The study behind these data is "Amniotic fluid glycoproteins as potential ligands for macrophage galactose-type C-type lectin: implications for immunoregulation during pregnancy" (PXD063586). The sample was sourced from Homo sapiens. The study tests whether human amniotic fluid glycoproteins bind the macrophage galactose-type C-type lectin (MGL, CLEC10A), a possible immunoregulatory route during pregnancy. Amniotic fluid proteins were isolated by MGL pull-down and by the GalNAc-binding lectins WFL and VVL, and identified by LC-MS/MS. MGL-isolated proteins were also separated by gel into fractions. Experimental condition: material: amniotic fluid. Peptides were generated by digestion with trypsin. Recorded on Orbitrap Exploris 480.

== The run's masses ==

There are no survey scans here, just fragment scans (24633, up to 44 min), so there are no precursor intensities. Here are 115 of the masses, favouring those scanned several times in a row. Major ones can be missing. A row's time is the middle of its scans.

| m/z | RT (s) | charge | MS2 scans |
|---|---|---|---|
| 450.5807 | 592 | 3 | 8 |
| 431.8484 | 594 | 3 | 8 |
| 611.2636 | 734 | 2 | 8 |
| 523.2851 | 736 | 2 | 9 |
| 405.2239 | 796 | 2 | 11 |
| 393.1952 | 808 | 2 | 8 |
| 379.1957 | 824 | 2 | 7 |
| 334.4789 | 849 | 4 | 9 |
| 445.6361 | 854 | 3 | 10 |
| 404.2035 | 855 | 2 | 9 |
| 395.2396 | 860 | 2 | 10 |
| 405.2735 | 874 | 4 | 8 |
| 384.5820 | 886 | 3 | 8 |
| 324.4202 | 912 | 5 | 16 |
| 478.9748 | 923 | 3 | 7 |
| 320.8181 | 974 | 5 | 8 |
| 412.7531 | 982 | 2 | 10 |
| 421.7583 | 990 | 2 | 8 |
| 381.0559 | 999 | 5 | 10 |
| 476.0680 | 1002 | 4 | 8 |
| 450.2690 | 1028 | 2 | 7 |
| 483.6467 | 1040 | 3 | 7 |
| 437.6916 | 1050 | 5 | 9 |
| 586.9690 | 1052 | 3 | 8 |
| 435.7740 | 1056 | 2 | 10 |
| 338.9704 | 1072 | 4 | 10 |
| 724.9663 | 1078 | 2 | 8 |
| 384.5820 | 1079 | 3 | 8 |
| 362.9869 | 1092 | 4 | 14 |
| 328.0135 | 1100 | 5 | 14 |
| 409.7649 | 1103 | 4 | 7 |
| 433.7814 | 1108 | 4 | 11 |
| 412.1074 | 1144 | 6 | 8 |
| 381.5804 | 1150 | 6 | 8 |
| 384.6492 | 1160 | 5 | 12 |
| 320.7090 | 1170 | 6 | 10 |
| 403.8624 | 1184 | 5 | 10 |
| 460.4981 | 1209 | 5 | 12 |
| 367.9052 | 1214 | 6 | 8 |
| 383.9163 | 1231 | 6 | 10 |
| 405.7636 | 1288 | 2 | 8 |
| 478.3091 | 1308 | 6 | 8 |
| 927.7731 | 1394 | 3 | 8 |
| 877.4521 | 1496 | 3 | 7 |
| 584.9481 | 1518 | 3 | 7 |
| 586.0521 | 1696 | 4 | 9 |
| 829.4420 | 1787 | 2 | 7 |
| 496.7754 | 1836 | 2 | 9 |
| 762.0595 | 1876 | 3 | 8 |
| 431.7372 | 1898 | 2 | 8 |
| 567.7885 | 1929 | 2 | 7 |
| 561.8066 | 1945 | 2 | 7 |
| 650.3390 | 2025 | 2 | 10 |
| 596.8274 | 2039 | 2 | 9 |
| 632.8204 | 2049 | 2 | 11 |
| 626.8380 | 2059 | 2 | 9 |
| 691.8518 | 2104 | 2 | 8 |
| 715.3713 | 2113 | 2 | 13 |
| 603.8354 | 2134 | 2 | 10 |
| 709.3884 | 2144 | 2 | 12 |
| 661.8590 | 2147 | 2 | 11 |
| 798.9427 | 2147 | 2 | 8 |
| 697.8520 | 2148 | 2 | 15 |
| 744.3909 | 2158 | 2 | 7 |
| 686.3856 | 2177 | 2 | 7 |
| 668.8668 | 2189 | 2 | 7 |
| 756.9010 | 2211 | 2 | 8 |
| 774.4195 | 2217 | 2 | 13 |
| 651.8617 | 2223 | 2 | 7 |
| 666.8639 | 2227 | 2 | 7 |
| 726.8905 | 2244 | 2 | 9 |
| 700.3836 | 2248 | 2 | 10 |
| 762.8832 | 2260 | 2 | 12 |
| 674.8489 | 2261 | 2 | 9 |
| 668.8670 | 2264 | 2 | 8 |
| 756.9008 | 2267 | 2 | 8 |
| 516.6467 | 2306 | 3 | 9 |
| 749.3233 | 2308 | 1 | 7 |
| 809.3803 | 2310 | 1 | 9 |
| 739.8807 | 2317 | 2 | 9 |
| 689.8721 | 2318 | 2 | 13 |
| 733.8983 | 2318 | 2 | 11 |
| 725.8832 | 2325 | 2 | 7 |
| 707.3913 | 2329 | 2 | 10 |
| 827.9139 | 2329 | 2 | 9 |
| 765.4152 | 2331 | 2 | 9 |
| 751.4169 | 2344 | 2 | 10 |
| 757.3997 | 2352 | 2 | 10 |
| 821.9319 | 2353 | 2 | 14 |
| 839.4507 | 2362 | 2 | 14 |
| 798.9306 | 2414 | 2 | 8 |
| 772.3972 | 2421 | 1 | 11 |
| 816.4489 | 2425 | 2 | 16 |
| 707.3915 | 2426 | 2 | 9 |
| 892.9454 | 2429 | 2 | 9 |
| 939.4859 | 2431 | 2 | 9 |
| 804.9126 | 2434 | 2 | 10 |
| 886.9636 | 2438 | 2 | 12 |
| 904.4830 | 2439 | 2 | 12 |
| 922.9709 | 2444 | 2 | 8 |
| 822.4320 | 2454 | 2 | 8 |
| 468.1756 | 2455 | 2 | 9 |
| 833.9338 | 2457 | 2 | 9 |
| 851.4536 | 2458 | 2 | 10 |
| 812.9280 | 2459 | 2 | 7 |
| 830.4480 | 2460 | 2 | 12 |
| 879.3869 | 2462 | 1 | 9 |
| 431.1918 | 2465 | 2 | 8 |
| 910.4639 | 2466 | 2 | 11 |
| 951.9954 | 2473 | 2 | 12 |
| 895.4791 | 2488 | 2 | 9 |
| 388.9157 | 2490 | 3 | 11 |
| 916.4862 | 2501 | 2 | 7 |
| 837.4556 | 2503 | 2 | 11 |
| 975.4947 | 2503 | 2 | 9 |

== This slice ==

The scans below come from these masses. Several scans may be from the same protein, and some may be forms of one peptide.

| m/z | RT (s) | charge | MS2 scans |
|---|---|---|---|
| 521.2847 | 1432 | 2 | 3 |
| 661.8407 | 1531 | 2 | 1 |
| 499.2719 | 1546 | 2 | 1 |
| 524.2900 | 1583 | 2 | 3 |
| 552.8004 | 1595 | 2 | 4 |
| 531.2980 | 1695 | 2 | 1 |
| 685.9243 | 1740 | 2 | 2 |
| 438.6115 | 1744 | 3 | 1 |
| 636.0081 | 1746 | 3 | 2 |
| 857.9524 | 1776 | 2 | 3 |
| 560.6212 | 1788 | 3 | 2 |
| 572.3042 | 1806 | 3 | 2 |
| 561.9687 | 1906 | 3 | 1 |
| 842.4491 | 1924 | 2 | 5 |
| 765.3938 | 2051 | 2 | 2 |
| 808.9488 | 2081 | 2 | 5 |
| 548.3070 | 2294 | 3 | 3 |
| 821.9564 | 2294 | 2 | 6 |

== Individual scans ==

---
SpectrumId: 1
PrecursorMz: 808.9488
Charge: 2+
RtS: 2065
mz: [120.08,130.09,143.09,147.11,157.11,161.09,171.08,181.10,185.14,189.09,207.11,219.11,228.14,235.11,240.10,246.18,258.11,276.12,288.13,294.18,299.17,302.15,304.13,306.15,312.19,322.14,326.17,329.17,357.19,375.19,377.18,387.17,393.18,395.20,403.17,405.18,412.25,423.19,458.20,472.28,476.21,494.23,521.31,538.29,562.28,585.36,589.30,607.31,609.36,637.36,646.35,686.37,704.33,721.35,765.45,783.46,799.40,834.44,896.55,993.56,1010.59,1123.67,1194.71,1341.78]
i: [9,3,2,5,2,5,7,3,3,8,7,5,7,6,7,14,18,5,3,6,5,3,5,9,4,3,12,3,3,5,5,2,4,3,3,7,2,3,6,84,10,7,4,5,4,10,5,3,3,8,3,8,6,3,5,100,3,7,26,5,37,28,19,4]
Peptide call: TSSFALNLPTLPEVK
Confidence in the match: firm
Ion assignments: imm(F) = 120.08 | y1-NH3 = 130.09 | y1 = 147.11 | a2 = 161.09 | b2-H2O = 171.08 | b2 = 189.09 | internal SF-CO = 207.11 | internal FA = 219.11 | internal SF = 235.11 | y2 = 246.18 | b3-H2O = 258.11 | b3 = 276.12 | internal SFA-H2O = 288.13 | internal LPT-H2O = 294.18 | internal ALN = 299.17 | internal SSF-H2O = 304.13 | internal SFA = 306.15 | internal LPT = 312.19 | internal SSF = 322.14 | internal PEV = 326.17 | internal SSFA = 393.18 | b4-H2O = 405.18 | internal ALNL = 412.25 | y4 = 472.28 | b5-H2O = 476.21 | b5 = 494.23 | internal PTLPE = 538.29 | y5 = 585.36 | b6-H2O = 589.30 | b6 = 607.31 | internal PTLPEV = 637.36 | b7-NH3 = 704.33 | b7 = 721.35 | y7-H2O = 765.45 | y7 = 783.46 | b8 = 834.44 | y8 = 896.55 | y9-NH3 = 993.56 | y9 = 1010.59 | y10 = 1123.67 | y11 = 1194.71 | y12 = 1341.78

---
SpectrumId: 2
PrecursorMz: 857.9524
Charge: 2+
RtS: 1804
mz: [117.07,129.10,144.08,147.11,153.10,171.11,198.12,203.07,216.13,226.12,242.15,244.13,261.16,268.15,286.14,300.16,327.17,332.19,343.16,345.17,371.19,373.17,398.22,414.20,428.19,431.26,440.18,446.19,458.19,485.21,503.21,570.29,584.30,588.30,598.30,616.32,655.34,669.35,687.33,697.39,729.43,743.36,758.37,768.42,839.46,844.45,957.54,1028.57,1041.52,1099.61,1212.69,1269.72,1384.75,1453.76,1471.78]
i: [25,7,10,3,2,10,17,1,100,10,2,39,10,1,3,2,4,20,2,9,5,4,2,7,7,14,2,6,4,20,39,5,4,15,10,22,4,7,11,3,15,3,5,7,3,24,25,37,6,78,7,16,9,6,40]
Peptide call: [Carbamidomethyl]-SVSDGIAALDLNAVANK
Confidence in the match: tentative
Ion assignments: a1 = 117.07 | y1 = 147.11 | internal GI = 171.11 | internal SD = 203.07 | a2 = 216.13 | b2-H2O = 226.12 | internal GIA = 242.15 | b2 = 244.13 | y2 = 261.16 | internal DGI = 286.14 | internal ALD = 300.16 | y3 = 332.19 | internal DLN = 343.16 | internal AALD = 371.19 | internal SDGI = 373.17 | y4 = 431.26 | b4 = 446.19 | b5 = 503.21 | b7 = 687.33 | y7 = 729.43 | b8 = 758.37 | y8 = 844.45 | y9 = 957.54 | y10 = 1028.57 | y11 = 1099.61 | y12 = 1212.69 | y13 = 1269.72 | y14 = 1384.75 | y15-H2O = 1453.76 | y15 = 1471.78

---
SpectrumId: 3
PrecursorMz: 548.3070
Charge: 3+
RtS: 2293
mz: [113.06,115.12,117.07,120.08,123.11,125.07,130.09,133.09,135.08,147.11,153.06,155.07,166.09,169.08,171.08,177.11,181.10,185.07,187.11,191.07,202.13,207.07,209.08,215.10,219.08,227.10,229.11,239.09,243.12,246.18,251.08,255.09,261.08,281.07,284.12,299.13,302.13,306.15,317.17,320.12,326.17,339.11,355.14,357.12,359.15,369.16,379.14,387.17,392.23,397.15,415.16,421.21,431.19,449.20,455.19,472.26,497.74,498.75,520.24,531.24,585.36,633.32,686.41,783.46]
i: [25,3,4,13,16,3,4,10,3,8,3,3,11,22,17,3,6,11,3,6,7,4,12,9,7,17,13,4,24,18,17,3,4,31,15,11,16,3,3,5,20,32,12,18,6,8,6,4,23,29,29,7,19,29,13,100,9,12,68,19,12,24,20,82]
Relative to scan 1, this peptide measures about 26.02 Da heavier. The peaks in common include scan 1's y1, y2, y5 and y7. Shifted by that mass: that scan's b2 to 215.10, b3 to 302.13, b5 to 520.24, b6 to 633.32.
Peptide call: [Delta:H(2)C(2)]-TSSFALNLPTLPEVK
Confidence in the match: good
Ion assignments: imm(F) = 120.08 | y1-NH3 = 130.09 | y1 = 147.11 | a2 = 187.11 | b2 = 215.10 | y2 = 246.18 | b3-H2O = 284.12 | b3 = 302.13 | internal SFA = 306.15 | internal PEV = 326.17 | y7(2+) = 392.23 | a4 = 421.21 | b4-H2O = 431.19 | b4 = 449.20 | b5 = 520.24 | y5 = 585.36 | b6 = 633.32 | y6 = 686.41 | y7 = 783.46

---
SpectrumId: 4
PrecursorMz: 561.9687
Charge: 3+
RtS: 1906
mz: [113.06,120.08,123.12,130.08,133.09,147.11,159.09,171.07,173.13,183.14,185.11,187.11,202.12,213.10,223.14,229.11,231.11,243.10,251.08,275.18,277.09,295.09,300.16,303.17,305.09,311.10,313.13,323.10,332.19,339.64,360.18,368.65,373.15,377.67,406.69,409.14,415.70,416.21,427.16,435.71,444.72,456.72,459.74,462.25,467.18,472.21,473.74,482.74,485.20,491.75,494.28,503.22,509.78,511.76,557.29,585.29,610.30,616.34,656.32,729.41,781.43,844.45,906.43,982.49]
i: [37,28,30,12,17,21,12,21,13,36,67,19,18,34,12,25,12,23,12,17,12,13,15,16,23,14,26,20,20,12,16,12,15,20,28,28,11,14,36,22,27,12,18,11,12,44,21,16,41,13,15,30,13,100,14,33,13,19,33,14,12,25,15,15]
Peptide call: [Delta:H(2)C(2)]-SVSDGIAALDLNAVANK
Confidence in the match: tentative
Ion assignments: b3 = 300.16 | y3 = 332.19 | b5 = 472.21 | a6 = 557.29 | b6 = 585.29 | y6 = 616.34 | b7 = 656.32 | y8 = 844.45

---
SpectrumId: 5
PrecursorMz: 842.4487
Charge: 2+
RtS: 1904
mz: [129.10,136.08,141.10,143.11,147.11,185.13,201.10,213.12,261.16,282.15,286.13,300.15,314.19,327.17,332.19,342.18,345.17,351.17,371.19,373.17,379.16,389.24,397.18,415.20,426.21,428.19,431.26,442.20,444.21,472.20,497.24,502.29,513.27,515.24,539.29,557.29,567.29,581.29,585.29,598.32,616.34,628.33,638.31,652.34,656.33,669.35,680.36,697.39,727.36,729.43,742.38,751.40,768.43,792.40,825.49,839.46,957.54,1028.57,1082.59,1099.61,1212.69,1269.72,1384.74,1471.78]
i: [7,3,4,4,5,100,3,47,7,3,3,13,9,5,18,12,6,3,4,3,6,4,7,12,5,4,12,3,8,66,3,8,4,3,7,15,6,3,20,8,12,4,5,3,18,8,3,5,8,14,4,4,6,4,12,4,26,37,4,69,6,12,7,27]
Peptide call: [Delta:H(2)C(2)]-SVSDGIAALDLNAVANK
Confidence in the match: good
Ion assignments: y1-H2O = 129.10 | y1 = 147.11 | a2 = 185.13 | b2 = 213.12 | b3-H2O = 282.15 | b3 = 300.15 | y3 = 332.19 | internal AALD = 371.19 | internal SDGI = 373.17 | y4 = 431.26 | a5 = 444.21 | b5 = 472.20 | y5 = 502.29 | a6 = 557.29 | b6 = 585.29 | y6 = 616.34 | a7 = 628.33 | b7-H2O = 638.31 | b7 = 656.33 | b8 = 727.36 | y7 = 729.43 | y9 = 957.54 | y10 = 1028.57 | y11-NH3 = 1082.59 | y11 = 1099.61 | y12 = 1212.69 | y13 = 1269.72 | y14 = 1384.74 | y15 = 1471.78

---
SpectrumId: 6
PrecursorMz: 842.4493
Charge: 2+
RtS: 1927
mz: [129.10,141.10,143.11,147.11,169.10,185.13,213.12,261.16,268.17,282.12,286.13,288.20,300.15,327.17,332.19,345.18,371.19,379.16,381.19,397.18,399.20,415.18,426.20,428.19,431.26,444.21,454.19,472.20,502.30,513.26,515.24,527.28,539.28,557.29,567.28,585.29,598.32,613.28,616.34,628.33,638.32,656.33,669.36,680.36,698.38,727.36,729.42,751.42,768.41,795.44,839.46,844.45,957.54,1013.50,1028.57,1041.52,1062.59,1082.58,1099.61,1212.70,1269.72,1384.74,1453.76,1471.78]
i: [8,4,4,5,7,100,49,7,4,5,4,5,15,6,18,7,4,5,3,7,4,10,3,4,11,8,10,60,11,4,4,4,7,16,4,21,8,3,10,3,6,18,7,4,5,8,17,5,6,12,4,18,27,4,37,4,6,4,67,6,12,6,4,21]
The same precursor as scan 5 and at about the same time. Shared peaks include that scan's y7, y9, y10, y11, y12, y13, y14 and y15.
Peptide call: [Delta:H(2)C(2)]-SVSDGIAALDLNAVANK
Confidence in the match: fair
Ion assignments: y1-H2O = 129.10 | y1 = 147.11 | a2 = 185.13 | b2 = 213.12 | y3 = 332.19 | internal AALD = 371.19 | b4 = 415.18 | y4 = 431.26 | a5 = 444.21 | b5-H2O = 454.19 | b5 = 472.20 | y5 = 502.30 | a6 = 557.29 | b6-H2O = 567.28 | b6 = 585.29 | y6 = 616.34 | a7 = 628.33 | b7-H2O = 638.32 | b7 = 656.33 | b8 = 727.36 | y7 = 729.42 | y8 = 844.45 | y9 = 957.54 | y10 = 1028.57 | y11-NH3 = 1082.58 | y11 = 1099.61 | y12 = 1212.70 | y13 = 1269.72 | y14 = 1384.74 | y15-H2O = 1453.76 | y15 = 1471.78

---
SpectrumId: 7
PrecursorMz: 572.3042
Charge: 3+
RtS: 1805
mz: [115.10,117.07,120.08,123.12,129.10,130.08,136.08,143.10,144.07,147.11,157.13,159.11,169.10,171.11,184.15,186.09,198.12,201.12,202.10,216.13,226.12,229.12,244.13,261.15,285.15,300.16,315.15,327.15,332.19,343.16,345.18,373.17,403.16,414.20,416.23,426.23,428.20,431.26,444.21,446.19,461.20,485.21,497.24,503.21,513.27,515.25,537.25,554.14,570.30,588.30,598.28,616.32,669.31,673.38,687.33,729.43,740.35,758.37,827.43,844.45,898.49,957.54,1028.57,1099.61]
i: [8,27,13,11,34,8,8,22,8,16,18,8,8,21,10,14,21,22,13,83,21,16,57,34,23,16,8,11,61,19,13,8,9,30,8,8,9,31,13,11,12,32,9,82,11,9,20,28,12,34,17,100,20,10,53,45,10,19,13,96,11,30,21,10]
Compared with scan 5, this peptide measures about 31.01 Da heavier. Recurring here: scan 5's y1, y3, y4, y7, y9, y10 and y11. Moved by the same mass: scan 5's b2 to 244.13, b5 to 503.21, b7 to 687.33, b8 to 758.37.
Peptide call: [Carbamidomethyl]-SVSDGIAALDLNAVANK
Confidence in the match: fair
Ion assignments: a1 = 117.07 | y1-H2O = 129.10 | y1 = 147.11 | internal LD-CO = 201.12 | y4(2+) = 216.13 | b2-H2O = 226.12 | internal LD = 229.12 | b2 = 244.13 | y2 = 261.15 | internal ALD = 300.16 | y3 = 332.19 | internal DLN = 343.16 | internal SDGI = 373.17 | internal DLNA = 414.20 | y4 = 431.26 | b4 = 446.19 | b5 = 503.21 | b6-H2O = 598.28 | b7 = 687.33 | y7 = 729.43 | b8 = 758.37 | y8-NH3 = 827.43 | y8 = 844.45 | y9 = 957.54 | y10 = 1028.57 | y11 = 1099.61

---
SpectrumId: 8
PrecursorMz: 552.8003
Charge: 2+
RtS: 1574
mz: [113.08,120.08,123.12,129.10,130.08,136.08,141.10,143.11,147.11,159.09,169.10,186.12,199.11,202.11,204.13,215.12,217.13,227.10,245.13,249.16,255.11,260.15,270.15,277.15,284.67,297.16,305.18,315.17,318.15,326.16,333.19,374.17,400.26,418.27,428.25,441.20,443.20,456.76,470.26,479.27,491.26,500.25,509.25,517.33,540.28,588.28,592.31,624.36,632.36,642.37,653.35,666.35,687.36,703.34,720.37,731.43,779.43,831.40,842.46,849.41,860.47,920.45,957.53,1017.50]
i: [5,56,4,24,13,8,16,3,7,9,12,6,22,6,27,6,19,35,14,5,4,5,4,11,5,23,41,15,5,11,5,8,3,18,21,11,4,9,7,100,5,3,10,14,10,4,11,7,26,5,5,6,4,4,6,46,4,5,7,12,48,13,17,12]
Peptide call: no peptide assigned

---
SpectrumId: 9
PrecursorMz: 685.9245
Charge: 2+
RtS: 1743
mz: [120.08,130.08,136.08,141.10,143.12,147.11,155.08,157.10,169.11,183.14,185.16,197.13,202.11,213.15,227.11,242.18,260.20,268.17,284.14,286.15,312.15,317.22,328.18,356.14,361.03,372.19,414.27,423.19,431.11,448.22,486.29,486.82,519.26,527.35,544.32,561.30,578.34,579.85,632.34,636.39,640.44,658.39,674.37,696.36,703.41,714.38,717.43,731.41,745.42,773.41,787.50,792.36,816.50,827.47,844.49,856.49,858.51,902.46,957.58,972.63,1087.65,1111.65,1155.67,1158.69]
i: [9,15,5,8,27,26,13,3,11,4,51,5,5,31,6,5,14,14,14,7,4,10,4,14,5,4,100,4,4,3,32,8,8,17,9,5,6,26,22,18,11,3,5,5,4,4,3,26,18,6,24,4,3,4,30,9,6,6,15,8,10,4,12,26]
Peptide call: VLADK[Carbamidomethyl]FIIPGLK
Confidence in the match: good
Ion assignments: imm(F) = 120.08 | y1 = 147.11 | internal PG = 155.08 | y2 = 260.20 | internal IPG = 268.17 | y3 = 317.22 | internal ADK[Carbamidomethyl] = 372.19 | y4 = 414.27 | internal DK[Carbamidomethyl]F = 448.22 | y8(2+) = 486.82 | internal ADK[Carbamidomethyl]F = 519.26 | y5 = 527.35 | internal DK[Carbamidomethyl]FI = 561.30 | y10(2+) = 579.85 | y11(2+) = 636.39 | y6 = 640.44 | a6 = 703.41 | b6-NH3 = 714.38 | b6 = 731.41 | y7 = 787.50 | a7 = 816.50 | b7-NH3 = 827.47 | b7 = 844.49 | b8 = 957.58 | y8 = 972.63 | y9 = 1087.65 | b10 = 1111.65 | y10 = 1158.69

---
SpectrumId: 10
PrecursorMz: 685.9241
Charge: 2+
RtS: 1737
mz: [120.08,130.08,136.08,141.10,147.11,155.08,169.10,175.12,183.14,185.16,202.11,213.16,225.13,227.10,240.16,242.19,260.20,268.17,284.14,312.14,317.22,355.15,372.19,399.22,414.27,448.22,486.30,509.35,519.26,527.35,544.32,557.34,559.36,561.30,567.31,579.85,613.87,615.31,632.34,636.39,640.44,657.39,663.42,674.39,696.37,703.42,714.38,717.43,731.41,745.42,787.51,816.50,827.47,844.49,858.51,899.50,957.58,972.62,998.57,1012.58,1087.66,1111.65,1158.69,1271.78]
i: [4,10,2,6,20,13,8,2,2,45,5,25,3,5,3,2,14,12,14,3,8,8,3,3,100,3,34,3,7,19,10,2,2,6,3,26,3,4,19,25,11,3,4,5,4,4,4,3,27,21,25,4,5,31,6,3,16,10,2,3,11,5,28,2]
Same precursor as scan 9 and at about the same time. Shared peaks include scan 9's y5, y6, y7, y8, y9, y10, y10(2+) and y11(2+).
Peptide call: VLADK[Carbamidomethyl]FIIPGLK
Confidence in the match: good
Ion assignments: imm(F) = 120.08 | y1-NH3 = 130.08 | y1 = 147.11 | internal PG = 155.08 | a2 = 185.16 | b2 = 213.16 | y2-H2O = 242.19 | y2 = 260.20 | internal IPG = 268.17 | y3 = 317.22 | internal ADK[Carbamidomethyl] = 372.19 | b4 = 399.22 | y4 = 414.27 | internal DK[Carbamidomethyl]F = 448.22 | internal ADK[Carbamidomethyl]F = 519.26 | y5 = 527.35 | internal K[Carbamidomethyl]FII = 559.36 | internal DK[Carbamidomethyl]FI = 561.30 | b5-NH3 = 567.31 | y10(2+) = 579.85 | y11(2+) = 636.39 | y6 = 640.44 | a6 = 703.42 | b6-NH3 = 714.38 | b6 = 731.41 | y7 = 787.51 | a7 = 816.50 | b7-NH3 = 827.47 | b7 = 844.49 | b8 = 957.58 | y8 = 972.62 | y9 = 1087.66 | b10 = 1111.65 | y10 = 1158.69 | y11 = 1271.78

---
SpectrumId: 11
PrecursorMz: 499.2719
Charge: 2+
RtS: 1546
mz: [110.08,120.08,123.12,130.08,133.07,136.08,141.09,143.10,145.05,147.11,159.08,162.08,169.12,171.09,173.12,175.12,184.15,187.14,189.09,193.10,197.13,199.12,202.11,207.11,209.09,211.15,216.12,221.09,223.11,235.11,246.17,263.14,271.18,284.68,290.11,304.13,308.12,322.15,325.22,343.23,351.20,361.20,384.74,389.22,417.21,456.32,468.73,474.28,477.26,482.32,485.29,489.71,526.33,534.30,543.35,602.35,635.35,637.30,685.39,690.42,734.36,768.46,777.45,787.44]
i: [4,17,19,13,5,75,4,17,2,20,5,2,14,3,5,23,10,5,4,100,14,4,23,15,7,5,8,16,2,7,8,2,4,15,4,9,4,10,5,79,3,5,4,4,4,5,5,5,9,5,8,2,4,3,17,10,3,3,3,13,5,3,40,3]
Peptide call: GYSFSIPVK
Confidence in the match: firm
Ion assignments: imm(F) = 120.08 | y1-NH3 = 130.08 | imm(Y) = 136.08 | y1 = 147.11 | a2 = 193.10 | internal PV = 197.13 | internal SF-CO = 207.11 | internal IP = 211.15 | b2 = 221.09 | internal SF = 235.11 | b3-H2O = 290.11 | b3 = 308.12 | y3-H2O = 325.22 | y3 = 343.23 | y4 = 456.32 | y5-NH3 = 526.33 | y5 = 543.35 | b6-H2O = 637.30 | y6 = 690.42 | y7 = 777.45

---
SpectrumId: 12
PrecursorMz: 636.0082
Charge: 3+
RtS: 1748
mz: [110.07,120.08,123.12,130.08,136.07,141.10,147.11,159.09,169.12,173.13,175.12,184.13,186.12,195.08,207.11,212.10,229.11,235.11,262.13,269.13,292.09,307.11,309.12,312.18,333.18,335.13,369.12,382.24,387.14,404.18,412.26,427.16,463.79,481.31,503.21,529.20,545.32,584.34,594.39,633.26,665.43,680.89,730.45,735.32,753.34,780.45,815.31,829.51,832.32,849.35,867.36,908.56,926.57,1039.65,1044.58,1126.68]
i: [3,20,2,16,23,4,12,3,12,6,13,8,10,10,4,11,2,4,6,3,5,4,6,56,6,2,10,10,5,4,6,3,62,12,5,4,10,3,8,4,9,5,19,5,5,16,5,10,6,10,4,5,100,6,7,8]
Peptide call: NPNGYSFSIPVK[Carbamidomethyl]VLADK
Confidence in the match: fair
Ion assignments: imm(F) = 120.08 | imm(Y) = 136.07 | y1 = 147.11 | b2-NH3 = 195.08 | internal SF-CO = 207.11 | b2 = 212.10 | internal SF = 235.11 | internal PNG = 269.13 | b3-NH3 = 309.12 | y3 = 333.18 | internal PVK[Carbamidomethyl] = 382.24 | y8(2+) = 463.79 | internal PVK[Carbamidomethyl]VL = 594.39 | b6 = 633.26 | internal PVK[Carbamidomethyl]VLA = 665.43 | y12(2+) = 680.89 | y6 = 730.45 | y7 = 829.51 | b8-H2O = 849.35 | b8 = 867.36 | y8-H2O = 908.56 | y8 = 926.57 | y9 = 1039.65 | y10 = 1126.68

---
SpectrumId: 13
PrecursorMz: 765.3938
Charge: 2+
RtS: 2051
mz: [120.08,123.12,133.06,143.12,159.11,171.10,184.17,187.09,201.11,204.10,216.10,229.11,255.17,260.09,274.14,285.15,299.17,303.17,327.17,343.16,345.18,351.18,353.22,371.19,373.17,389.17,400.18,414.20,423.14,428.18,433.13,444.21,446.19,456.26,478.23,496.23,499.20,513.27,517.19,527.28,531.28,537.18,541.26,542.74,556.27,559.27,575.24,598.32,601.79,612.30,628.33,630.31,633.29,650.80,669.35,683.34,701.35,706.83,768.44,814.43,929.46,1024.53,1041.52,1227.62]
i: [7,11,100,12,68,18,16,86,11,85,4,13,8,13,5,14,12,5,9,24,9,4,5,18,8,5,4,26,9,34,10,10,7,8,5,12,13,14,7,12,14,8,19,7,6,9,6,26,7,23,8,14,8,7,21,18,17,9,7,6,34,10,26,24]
Peptide call: SVSDGIAALDLNAVAN
Confidence in the match: firm
Ion assignments: y1 = 133.06 | y2 = 204.10 | internal SDG = 260.09 | b3 = 274.14 | y3-H2O = 285.15 | internal LNA = 299.17 | y3 = 303.17 | internal DLN = 343.16 | internal SDGI = 373.17 | b4 = 389.17 | b5-H2O = 428.18 | b5 = 446.19 | a6 = 531.28 | b6-H2O = 541.26 | b6 = 559.27 | b7-H2O = 612.30 | b7 = 630.31 | b8-H2O = 683.34 | b8 = 701.35 | b9 = 814.43 | b10 = 929.46 | b11-H2O = 1024.53 | b13 = 1227.62

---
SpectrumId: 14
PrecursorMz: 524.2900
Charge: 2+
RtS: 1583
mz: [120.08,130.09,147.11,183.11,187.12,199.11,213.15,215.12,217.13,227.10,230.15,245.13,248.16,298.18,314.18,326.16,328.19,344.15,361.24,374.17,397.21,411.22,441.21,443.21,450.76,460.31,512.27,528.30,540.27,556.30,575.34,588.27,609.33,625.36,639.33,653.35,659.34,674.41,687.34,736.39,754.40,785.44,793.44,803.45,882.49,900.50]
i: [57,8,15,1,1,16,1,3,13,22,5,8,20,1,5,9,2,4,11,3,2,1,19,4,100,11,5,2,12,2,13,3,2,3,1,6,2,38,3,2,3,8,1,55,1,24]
Peptide call: FPEVDVLTK
Confidence in the match: firm
Ion assignments: imm(F) = 120.08 | y1-NH3 = 130.09 | y1 = 147.11 | internal PE-CO = 199.11 | a2 = 217.13 | internal PE = 227.10 | y2-H2O = 230.15 | b2 = 245.13 | y2 = 248.16 | internal DVL = 328.19 | internal EVD = 344.15 | y3 = 361.24 | b3 = 374.17 | internal EVDV = 443.21 | y8(2+) = 450.76 | y4 = 460.31 | internal PEVDV = 540.27 | y5 = 575.34 | b5 = 588.27 | internal PEVDVL = 653.35 | a6 = 659.34 | y6 = 674.41 | b6 = 687.34 | y7-H2O = 785.44 | y7 = 803.45 | y8-H2O = 882.49 | y8 = 900.50

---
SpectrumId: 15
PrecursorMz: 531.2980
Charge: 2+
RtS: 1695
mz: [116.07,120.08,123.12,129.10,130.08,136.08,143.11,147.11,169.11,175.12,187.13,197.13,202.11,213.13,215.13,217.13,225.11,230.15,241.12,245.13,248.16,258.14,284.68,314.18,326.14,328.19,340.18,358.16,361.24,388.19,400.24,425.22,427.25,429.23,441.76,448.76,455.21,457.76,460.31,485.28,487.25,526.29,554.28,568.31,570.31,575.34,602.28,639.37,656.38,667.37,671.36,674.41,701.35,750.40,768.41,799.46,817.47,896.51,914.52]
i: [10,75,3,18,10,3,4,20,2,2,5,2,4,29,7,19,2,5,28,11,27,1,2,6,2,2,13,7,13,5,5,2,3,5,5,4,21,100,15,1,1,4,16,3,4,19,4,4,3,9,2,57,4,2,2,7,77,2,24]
Compared with scan 14, this peptide measures about 14.02 Da heavier. The peaks in common include scan 14's b2, y1, y2, y3, y4, y5 and y6. Moved by the same mass: that scan's b3 to 388.19, b5 to 602.28, b6 to 701.35, y7 to 817.47, y8 to 914.52.
Peptide call: FPE[Methyl]VDVLTK
Confidence in the match: good
Ion assignments: imm(F) = 120.08 | y1-H2O = 129.10 | y1-NH3 = 130.08 | y1 = 147.11 | internal PE[Methyl]-CO = 213.13 | a2 = 217.13 | y2-H2O = 230.15 | internal PE[Methyl] = 241.12 | b2 = 245.13 | y2 = 248.16 | internal DVL = 328.19 | internal E[Methyl]VD = 358.16 | y3 = 361.24 | b3 = 388.19 | y7-H2O(2+) = 400.24 | internal DVLT = 429.23 | y8-H2O(2+) = 448.76 | internal PE[Methyl]VD = 455.21 | y8(2+) = 457.76 | y4 = 460.31 | b4 = 487.25 | internal PE[Methyl]VDV = 554.28 | y5 = 575.34 | b5 = 602.28 | internal PE[Methyl]VDVL = 667.37 | y6 = 674.41 | b6 = 701.35 | y7-H2O = 799.46 | y7 = 817.47 | y8-H2O = 896.51 | y8 = 914.52

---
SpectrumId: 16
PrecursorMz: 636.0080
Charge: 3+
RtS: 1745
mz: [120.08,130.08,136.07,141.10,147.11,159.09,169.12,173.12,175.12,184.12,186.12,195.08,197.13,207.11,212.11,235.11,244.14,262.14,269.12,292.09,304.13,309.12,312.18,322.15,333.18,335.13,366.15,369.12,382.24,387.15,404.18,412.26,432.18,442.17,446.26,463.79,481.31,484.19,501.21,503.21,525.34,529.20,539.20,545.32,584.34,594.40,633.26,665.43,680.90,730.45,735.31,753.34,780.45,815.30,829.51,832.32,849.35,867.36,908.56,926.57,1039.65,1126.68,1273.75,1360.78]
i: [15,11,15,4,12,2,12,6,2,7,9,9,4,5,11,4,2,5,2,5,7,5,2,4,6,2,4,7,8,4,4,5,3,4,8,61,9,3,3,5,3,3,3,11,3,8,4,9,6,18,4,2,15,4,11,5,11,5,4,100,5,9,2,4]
Peptide call: NPNGYSFSIPVK[Carbamidomethyl]VLADK
Confidence in the match: fair
Ion assignments: imm(F) = 120.08 | imm(Y) = 136.07 | y1 = 147.11 | b2-NH3 = 195.08 | internal SF-CO = 207.11 | b2 = 212.11 | internal SF = 235.11 | y2 = 262.14 | internal PNG = 269.12 | b3-NH3 = 309.12 | y3 = 333.18 | y4 = 446.26 | y8(2+) = 463.79 | internal PVK[Carbamidomethyl]V = 481.31 | b5-NH3 = 529.20 | internal PVK[Carbamidomethyl]VL = 594.40 | b6 = 633.26 | y12(2+) = 680.90 | y6 = 730.45 | y7 = 829.51 | b8-H2O = 849.35 | b8 = 867.36 | y8-H2O = 908.56 | y8 = 926.57 | y9 = 1039.65 | y10 = 1126.68 | y11 = 1273.75 | y12 = 1360.78

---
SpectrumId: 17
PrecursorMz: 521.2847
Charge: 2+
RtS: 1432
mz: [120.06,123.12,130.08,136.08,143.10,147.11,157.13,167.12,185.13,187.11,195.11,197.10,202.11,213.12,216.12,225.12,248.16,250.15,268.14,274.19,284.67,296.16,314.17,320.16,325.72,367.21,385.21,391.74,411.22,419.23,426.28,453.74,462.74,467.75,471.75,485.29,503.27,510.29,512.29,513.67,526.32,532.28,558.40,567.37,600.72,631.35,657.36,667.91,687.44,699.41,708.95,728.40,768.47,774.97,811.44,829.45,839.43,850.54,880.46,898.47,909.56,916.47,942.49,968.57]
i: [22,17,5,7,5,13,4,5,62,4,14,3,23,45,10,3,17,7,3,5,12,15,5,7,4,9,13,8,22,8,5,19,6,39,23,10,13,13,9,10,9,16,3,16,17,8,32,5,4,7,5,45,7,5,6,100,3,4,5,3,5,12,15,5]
Peptide call: [Delta:H(2)C(2)]-VSTAFVYTK
Confidence in the match: good
Ion assignments: y1-NH3 = 130.08 | imm(Y) = 136.08 | y1 = 147.11 | a2 = 185.13 | b2-H2O = 195.11 | b2 = 213.12 | y2 = 248.16 | b3-H2O = 296.16 | b3 = 314.17 | internal TAF = 320.16 | b4 = 385.21 | y3 = 411.22 | internal TAFV = 419.23 | y4 = 510.29 | p-H2O(2+) = 512.29 | b5 = 532.28 | b6 = 631.35 | y5 = 657.36 | y6 = 728.40 | y7-H2O = 811.44 | y7 = 829.45 | y8-H2O = 898.47 | y8 = 916.47

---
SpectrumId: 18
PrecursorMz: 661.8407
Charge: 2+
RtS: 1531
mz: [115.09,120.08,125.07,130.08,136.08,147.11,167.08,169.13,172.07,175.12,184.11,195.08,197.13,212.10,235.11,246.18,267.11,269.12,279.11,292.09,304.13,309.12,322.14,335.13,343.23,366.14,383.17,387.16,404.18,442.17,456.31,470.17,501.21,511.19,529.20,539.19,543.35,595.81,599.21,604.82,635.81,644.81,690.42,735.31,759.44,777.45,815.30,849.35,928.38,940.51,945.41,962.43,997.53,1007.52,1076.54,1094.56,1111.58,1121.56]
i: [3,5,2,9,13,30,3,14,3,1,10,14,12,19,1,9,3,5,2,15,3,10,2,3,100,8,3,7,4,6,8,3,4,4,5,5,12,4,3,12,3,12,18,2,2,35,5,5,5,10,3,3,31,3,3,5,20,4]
Compared with scan 11, the neutral mass is about 325.14 Da heavier. The peaks in common include that scan's y1, y3, y4, y5, y6 and y7.
Peptide call: NPNGYSFSIPVK
Confidence in the match: firm
Ion assignments: imm(F) = 120.08 | y1-NH3 = 130.08 | imm(Y) = 136.08 | y1 = 147.11 | internal PV-CO = 169.13 | internal NG = 172.07 | a2 = 184.11 | b2-NH3 = 195.08 | internal PV = 197.13 | b2 = 212.10 | internal SF = 235.11 | internal PNG = 269.12 | internal SFS-H2O = 304.13 | b3-NH3 = 309.12 | internal SFS = 322.14 | internal NGY = 335.13 | y3 = 343.23 | b4-NH3 = 366.14 | b4 = 383.17 | y4 = 456.31 | b5-NH3 = 529.20 | y5 = 543.35 | y11-H2O(2+) = 595.81 | y11(2+) = 604.82 | y6 = 690.42 | y7-H2O = 759.44 | y7 = 777.45 | b8-H2O = 849.35 | y8 = 940.51 | b9-H2O = 962.43 | y9 = 997.53 | y10-NH3 = 1094.56 | y10 = 1111.58

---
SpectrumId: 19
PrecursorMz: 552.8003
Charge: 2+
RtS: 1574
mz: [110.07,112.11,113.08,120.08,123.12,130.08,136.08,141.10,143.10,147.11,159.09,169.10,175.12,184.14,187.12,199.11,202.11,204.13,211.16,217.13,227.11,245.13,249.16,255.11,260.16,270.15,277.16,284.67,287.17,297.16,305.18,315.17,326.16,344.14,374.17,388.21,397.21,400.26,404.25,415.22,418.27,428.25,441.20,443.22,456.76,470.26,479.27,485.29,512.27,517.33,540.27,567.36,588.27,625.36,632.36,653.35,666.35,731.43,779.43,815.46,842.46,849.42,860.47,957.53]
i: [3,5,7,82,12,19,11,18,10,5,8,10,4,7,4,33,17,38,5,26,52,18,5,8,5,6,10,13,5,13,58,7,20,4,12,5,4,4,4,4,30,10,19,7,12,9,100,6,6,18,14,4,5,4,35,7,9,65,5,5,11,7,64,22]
Peptide call: none found

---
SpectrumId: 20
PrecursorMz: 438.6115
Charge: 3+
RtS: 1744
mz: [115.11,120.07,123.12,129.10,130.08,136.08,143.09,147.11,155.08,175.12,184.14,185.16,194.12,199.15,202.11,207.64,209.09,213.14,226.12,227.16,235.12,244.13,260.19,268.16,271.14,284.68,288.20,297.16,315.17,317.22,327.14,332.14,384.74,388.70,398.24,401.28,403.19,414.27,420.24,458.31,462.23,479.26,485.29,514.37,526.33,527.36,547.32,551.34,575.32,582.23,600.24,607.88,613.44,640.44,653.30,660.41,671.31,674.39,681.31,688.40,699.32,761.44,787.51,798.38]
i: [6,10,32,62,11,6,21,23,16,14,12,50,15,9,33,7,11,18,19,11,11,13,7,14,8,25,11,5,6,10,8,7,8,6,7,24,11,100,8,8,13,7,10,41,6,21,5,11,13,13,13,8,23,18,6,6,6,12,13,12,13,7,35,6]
Compared with scan 10, the neutral mass is about 57.02 Da lighter. The peaks in common include that scan's y1, y2, y3, y4, y5, y6 and y7. Shifted by that mass, divided by the ion's charge: scan 10's b6 to 674.39, y10(2+) to 551.34, y11(2+) to 607.88.
Peptide call: VLADKFIIPGLK
Confidence in the match: firm
Ion assignments: y1-H2O = 129.10 | y1 = 147.11 | a2 = 185.16 | y4(2+) = 207.64 | y2 = 260.19 | internal IPG = 268.16 | internal ADK = 315.17 | y3 = 317.22 | y4 = 414.27 | y8(2+) = 458.31 | internal ADKF = 462.23 | y5 = 527.36 | y10(2+) = 551.34 | y11(2+) = 607.88 | y6 = 640.44 | b6 = 674.39 | y7 = 787.51

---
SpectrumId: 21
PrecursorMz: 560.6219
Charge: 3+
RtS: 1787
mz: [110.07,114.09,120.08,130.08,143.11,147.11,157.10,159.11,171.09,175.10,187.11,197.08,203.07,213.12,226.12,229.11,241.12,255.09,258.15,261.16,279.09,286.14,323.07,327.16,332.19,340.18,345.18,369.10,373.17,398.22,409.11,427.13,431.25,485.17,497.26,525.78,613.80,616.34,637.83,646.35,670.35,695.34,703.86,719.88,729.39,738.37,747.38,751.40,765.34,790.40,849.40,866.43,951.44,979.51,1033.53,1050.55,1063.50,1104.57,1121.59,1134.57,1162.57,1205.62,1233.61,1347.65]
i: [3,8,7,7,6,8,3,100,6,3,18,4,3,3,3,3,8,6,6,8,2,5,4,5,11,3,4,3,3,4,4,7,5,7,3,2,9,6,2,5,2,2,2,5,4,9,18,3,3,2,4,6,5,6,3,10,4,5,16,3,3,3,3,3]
Relative to scan 5, the neutral mass is about 4.04 Da lighter. The peaks in common include scan 5's y1, y3, y4 and y6.
Peptide call: SVSDGIAALDLNAVANK + a sodium ion in place of a proton (+21.982 Da) (site open)
Confidence in the match: good
Ion assignments: y1 = 147.11 | a2 = 159.11 | b2 = 187.11 | internal SD = 203.07 | y2 = 261.16 | internal DGI = 286.14 | y3 = 332.19 | internal SDGI = 373.17 | y4 = 431.25 | y10(2+) = 525.78 | y6 = 616.34 | y13-NH3(2+) = 637.83 | y13(2+) = 646.35 | y14-NH3(2+) = 695.34 | y14(2+) = 703.86 | y15-H2O(2+) = 738.37 | y15(2+) = 747.38 | y8-NH3 = 849.40 | y8 = 866.43 | b10 = 951.44 | y9 = 979.51 | y10-NH3 = 1033.53 | y10 = 1050.55 | y11-NH3 = 1104.57 | y11 = 1121.59

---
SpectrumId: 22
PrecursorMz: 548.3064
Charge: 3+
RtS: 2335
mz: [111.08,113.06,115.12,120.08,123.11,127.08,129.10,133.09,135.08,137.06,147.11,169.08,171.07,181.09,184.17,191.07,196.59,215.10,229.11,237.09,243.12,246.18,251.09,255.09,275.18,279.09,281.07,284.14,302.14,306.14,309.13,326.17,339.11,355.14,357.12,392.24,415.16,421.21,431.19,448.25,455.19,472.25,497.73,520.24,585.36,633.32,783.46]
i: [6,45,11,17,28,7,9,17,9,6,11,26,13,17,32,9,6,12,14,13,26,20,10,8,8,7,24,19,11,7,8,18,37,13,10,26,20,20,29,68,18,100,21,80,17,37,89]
The same precursor as scan 3. Shared peaks include that scan's b3, b5, b6, y1, y2, y5, y7 and y7(2+).
Peptide call: [Delta:H(2)C(2)]-TSSFALNLPTLPEVK
Confidence in the match: good
Ion assignments: imm(F) = 120.08 | y1-H2O = 129.10 | y1 = 147.11 | b2 = 215.10 | y2 = 246.18 | b3 = 302.14 | internal SFA = 306.14 | internal PEV = 326.17 | y7(2+) = 392.24 | b4-H2O = 431.19 | b5 = 520.24 | y5 = 585.36 | b6 = 633.32 | y7 = 783.46

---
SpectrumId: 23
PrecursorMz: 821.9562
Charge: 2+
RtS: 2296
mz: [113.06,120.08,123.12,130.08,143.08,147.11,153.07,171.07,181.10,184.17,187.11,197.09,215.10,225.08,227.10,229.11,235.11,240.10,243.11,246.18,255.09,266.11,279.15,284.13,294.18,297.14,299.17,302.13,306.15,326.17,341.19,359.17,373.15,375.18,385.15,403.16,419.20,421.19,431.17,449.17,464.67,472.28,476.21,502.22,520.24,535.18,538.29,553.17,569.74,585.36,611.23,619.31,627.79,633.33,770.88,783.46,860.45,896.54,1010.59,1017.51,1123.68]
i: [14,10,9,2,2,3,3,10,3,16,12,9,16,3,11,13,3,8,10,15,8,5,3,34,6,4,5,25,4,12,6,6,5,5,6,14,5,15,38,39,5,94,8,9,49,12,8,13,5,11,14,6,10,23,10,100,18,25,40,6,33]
The same neutral mass as scan 22, at another charge. Shared peaks include that scan's b2, b3, b5, b6, y1, y2, y5 and y7.
Peptide call: [Delta:H(2)C(2)]-TSSFALNLPTLPEVK
Confidence in the match: good
Ion assignments: imm(F) = 120.08 | y1 = 147.11 | a2 = 187.11 | b2-H2O = 197.09 | b2 = 215.10 | internal PE = 227.10 | internal SF = 235.11 | y2 = 246.18 | b3-H2O = 284.13 | internal ALN = 299.17 | b3 = 302.13 | internal SFA = 306.15 | internal PEV = 326.17 | y4 = 472.28 | b5 = 520.24 | y5 = 585.36 | b6 = 633.33 | y7 = 783.46 | b8 = 860.45 | y8 = 896.54 | y9 = 1010.59 | y10 = 1123.68

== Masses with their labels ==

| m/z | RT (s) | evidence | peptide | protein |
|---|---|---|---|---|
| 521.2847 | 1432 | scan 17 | [Delta:H(2)C(2)]-VSTAFVYTK | APOB |
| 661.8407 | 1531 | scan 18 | NPNGYSFSIPVK | APOB |
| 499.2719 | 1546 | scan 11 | GYSFSIPVK | APOB |
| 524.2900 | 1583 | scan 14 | FPEVDVLTK | APOB |
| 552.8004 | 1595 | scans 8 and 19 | unlabelled | - |
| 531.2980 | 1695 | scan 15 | FPE[Methyl]VDVLTK | APOB |
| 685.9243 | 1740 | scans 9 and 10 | VLADK[Carbamidomethyl]FIIPGLK | APOB |
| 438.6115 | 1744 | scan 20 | VLADKFIIPGLK | APOB |
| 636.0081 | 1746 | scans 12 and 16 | NPNGYSFSIPVK[Carbamidomethyl]VLADK (uncertain) | APOB, if the peptide is right |
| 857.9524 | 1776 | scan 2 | [Carbamidomethyl]-SVSDGIAALDLNAVANK (uncertain) | APOB, if the peptide is right |
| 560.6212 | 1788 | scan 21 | SVSDGIAALDLNAVANK + a sodium ion in place of a proton (+21.982 Da) (site open) | APOB |
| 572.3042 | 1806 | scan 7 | [Carbamidomethyl]-SVSDGIAALDLNAVANK (uncertain) | APOB, if the peptide is right |
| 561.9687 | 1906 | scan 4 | [Delta:H(2)C(2)]-SVSDGIAALDLNAVANK (only a guess) | APOB, if the peptide is right |
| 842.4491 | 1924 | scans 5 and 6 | [Delta:H(2)C(2)]-SVSDGIAALDLNAVANK | APOB |
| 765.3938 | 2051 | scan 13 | SVSDGIAALDLNAVAN | APOB |
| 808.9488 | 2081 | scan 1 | TSSFALNLPTLPEVK | APOB |
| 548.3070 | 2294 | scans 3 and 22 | [Delta:H(2)C(2)]-TSSFALNLPTLPEVK | APOB |
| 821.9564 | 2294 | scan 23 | [Delta:H(2)C(2)]-TSSFALNLPTLPEVK | APOB |

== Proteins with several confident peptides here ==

- Scans 1, 3, 5, 9, 10, 11, 13, 14, 15, 17, 18, 20, 21, 22 and 23: 8 peptides of Apolipoprotein B-100 (APOB, P04114). These scans cover residues 3704-3736, 3776-3799 and 3830-3846 of its 4563 residues. Scans 2, 4, 6, 7, 12 and 16 may belong here too.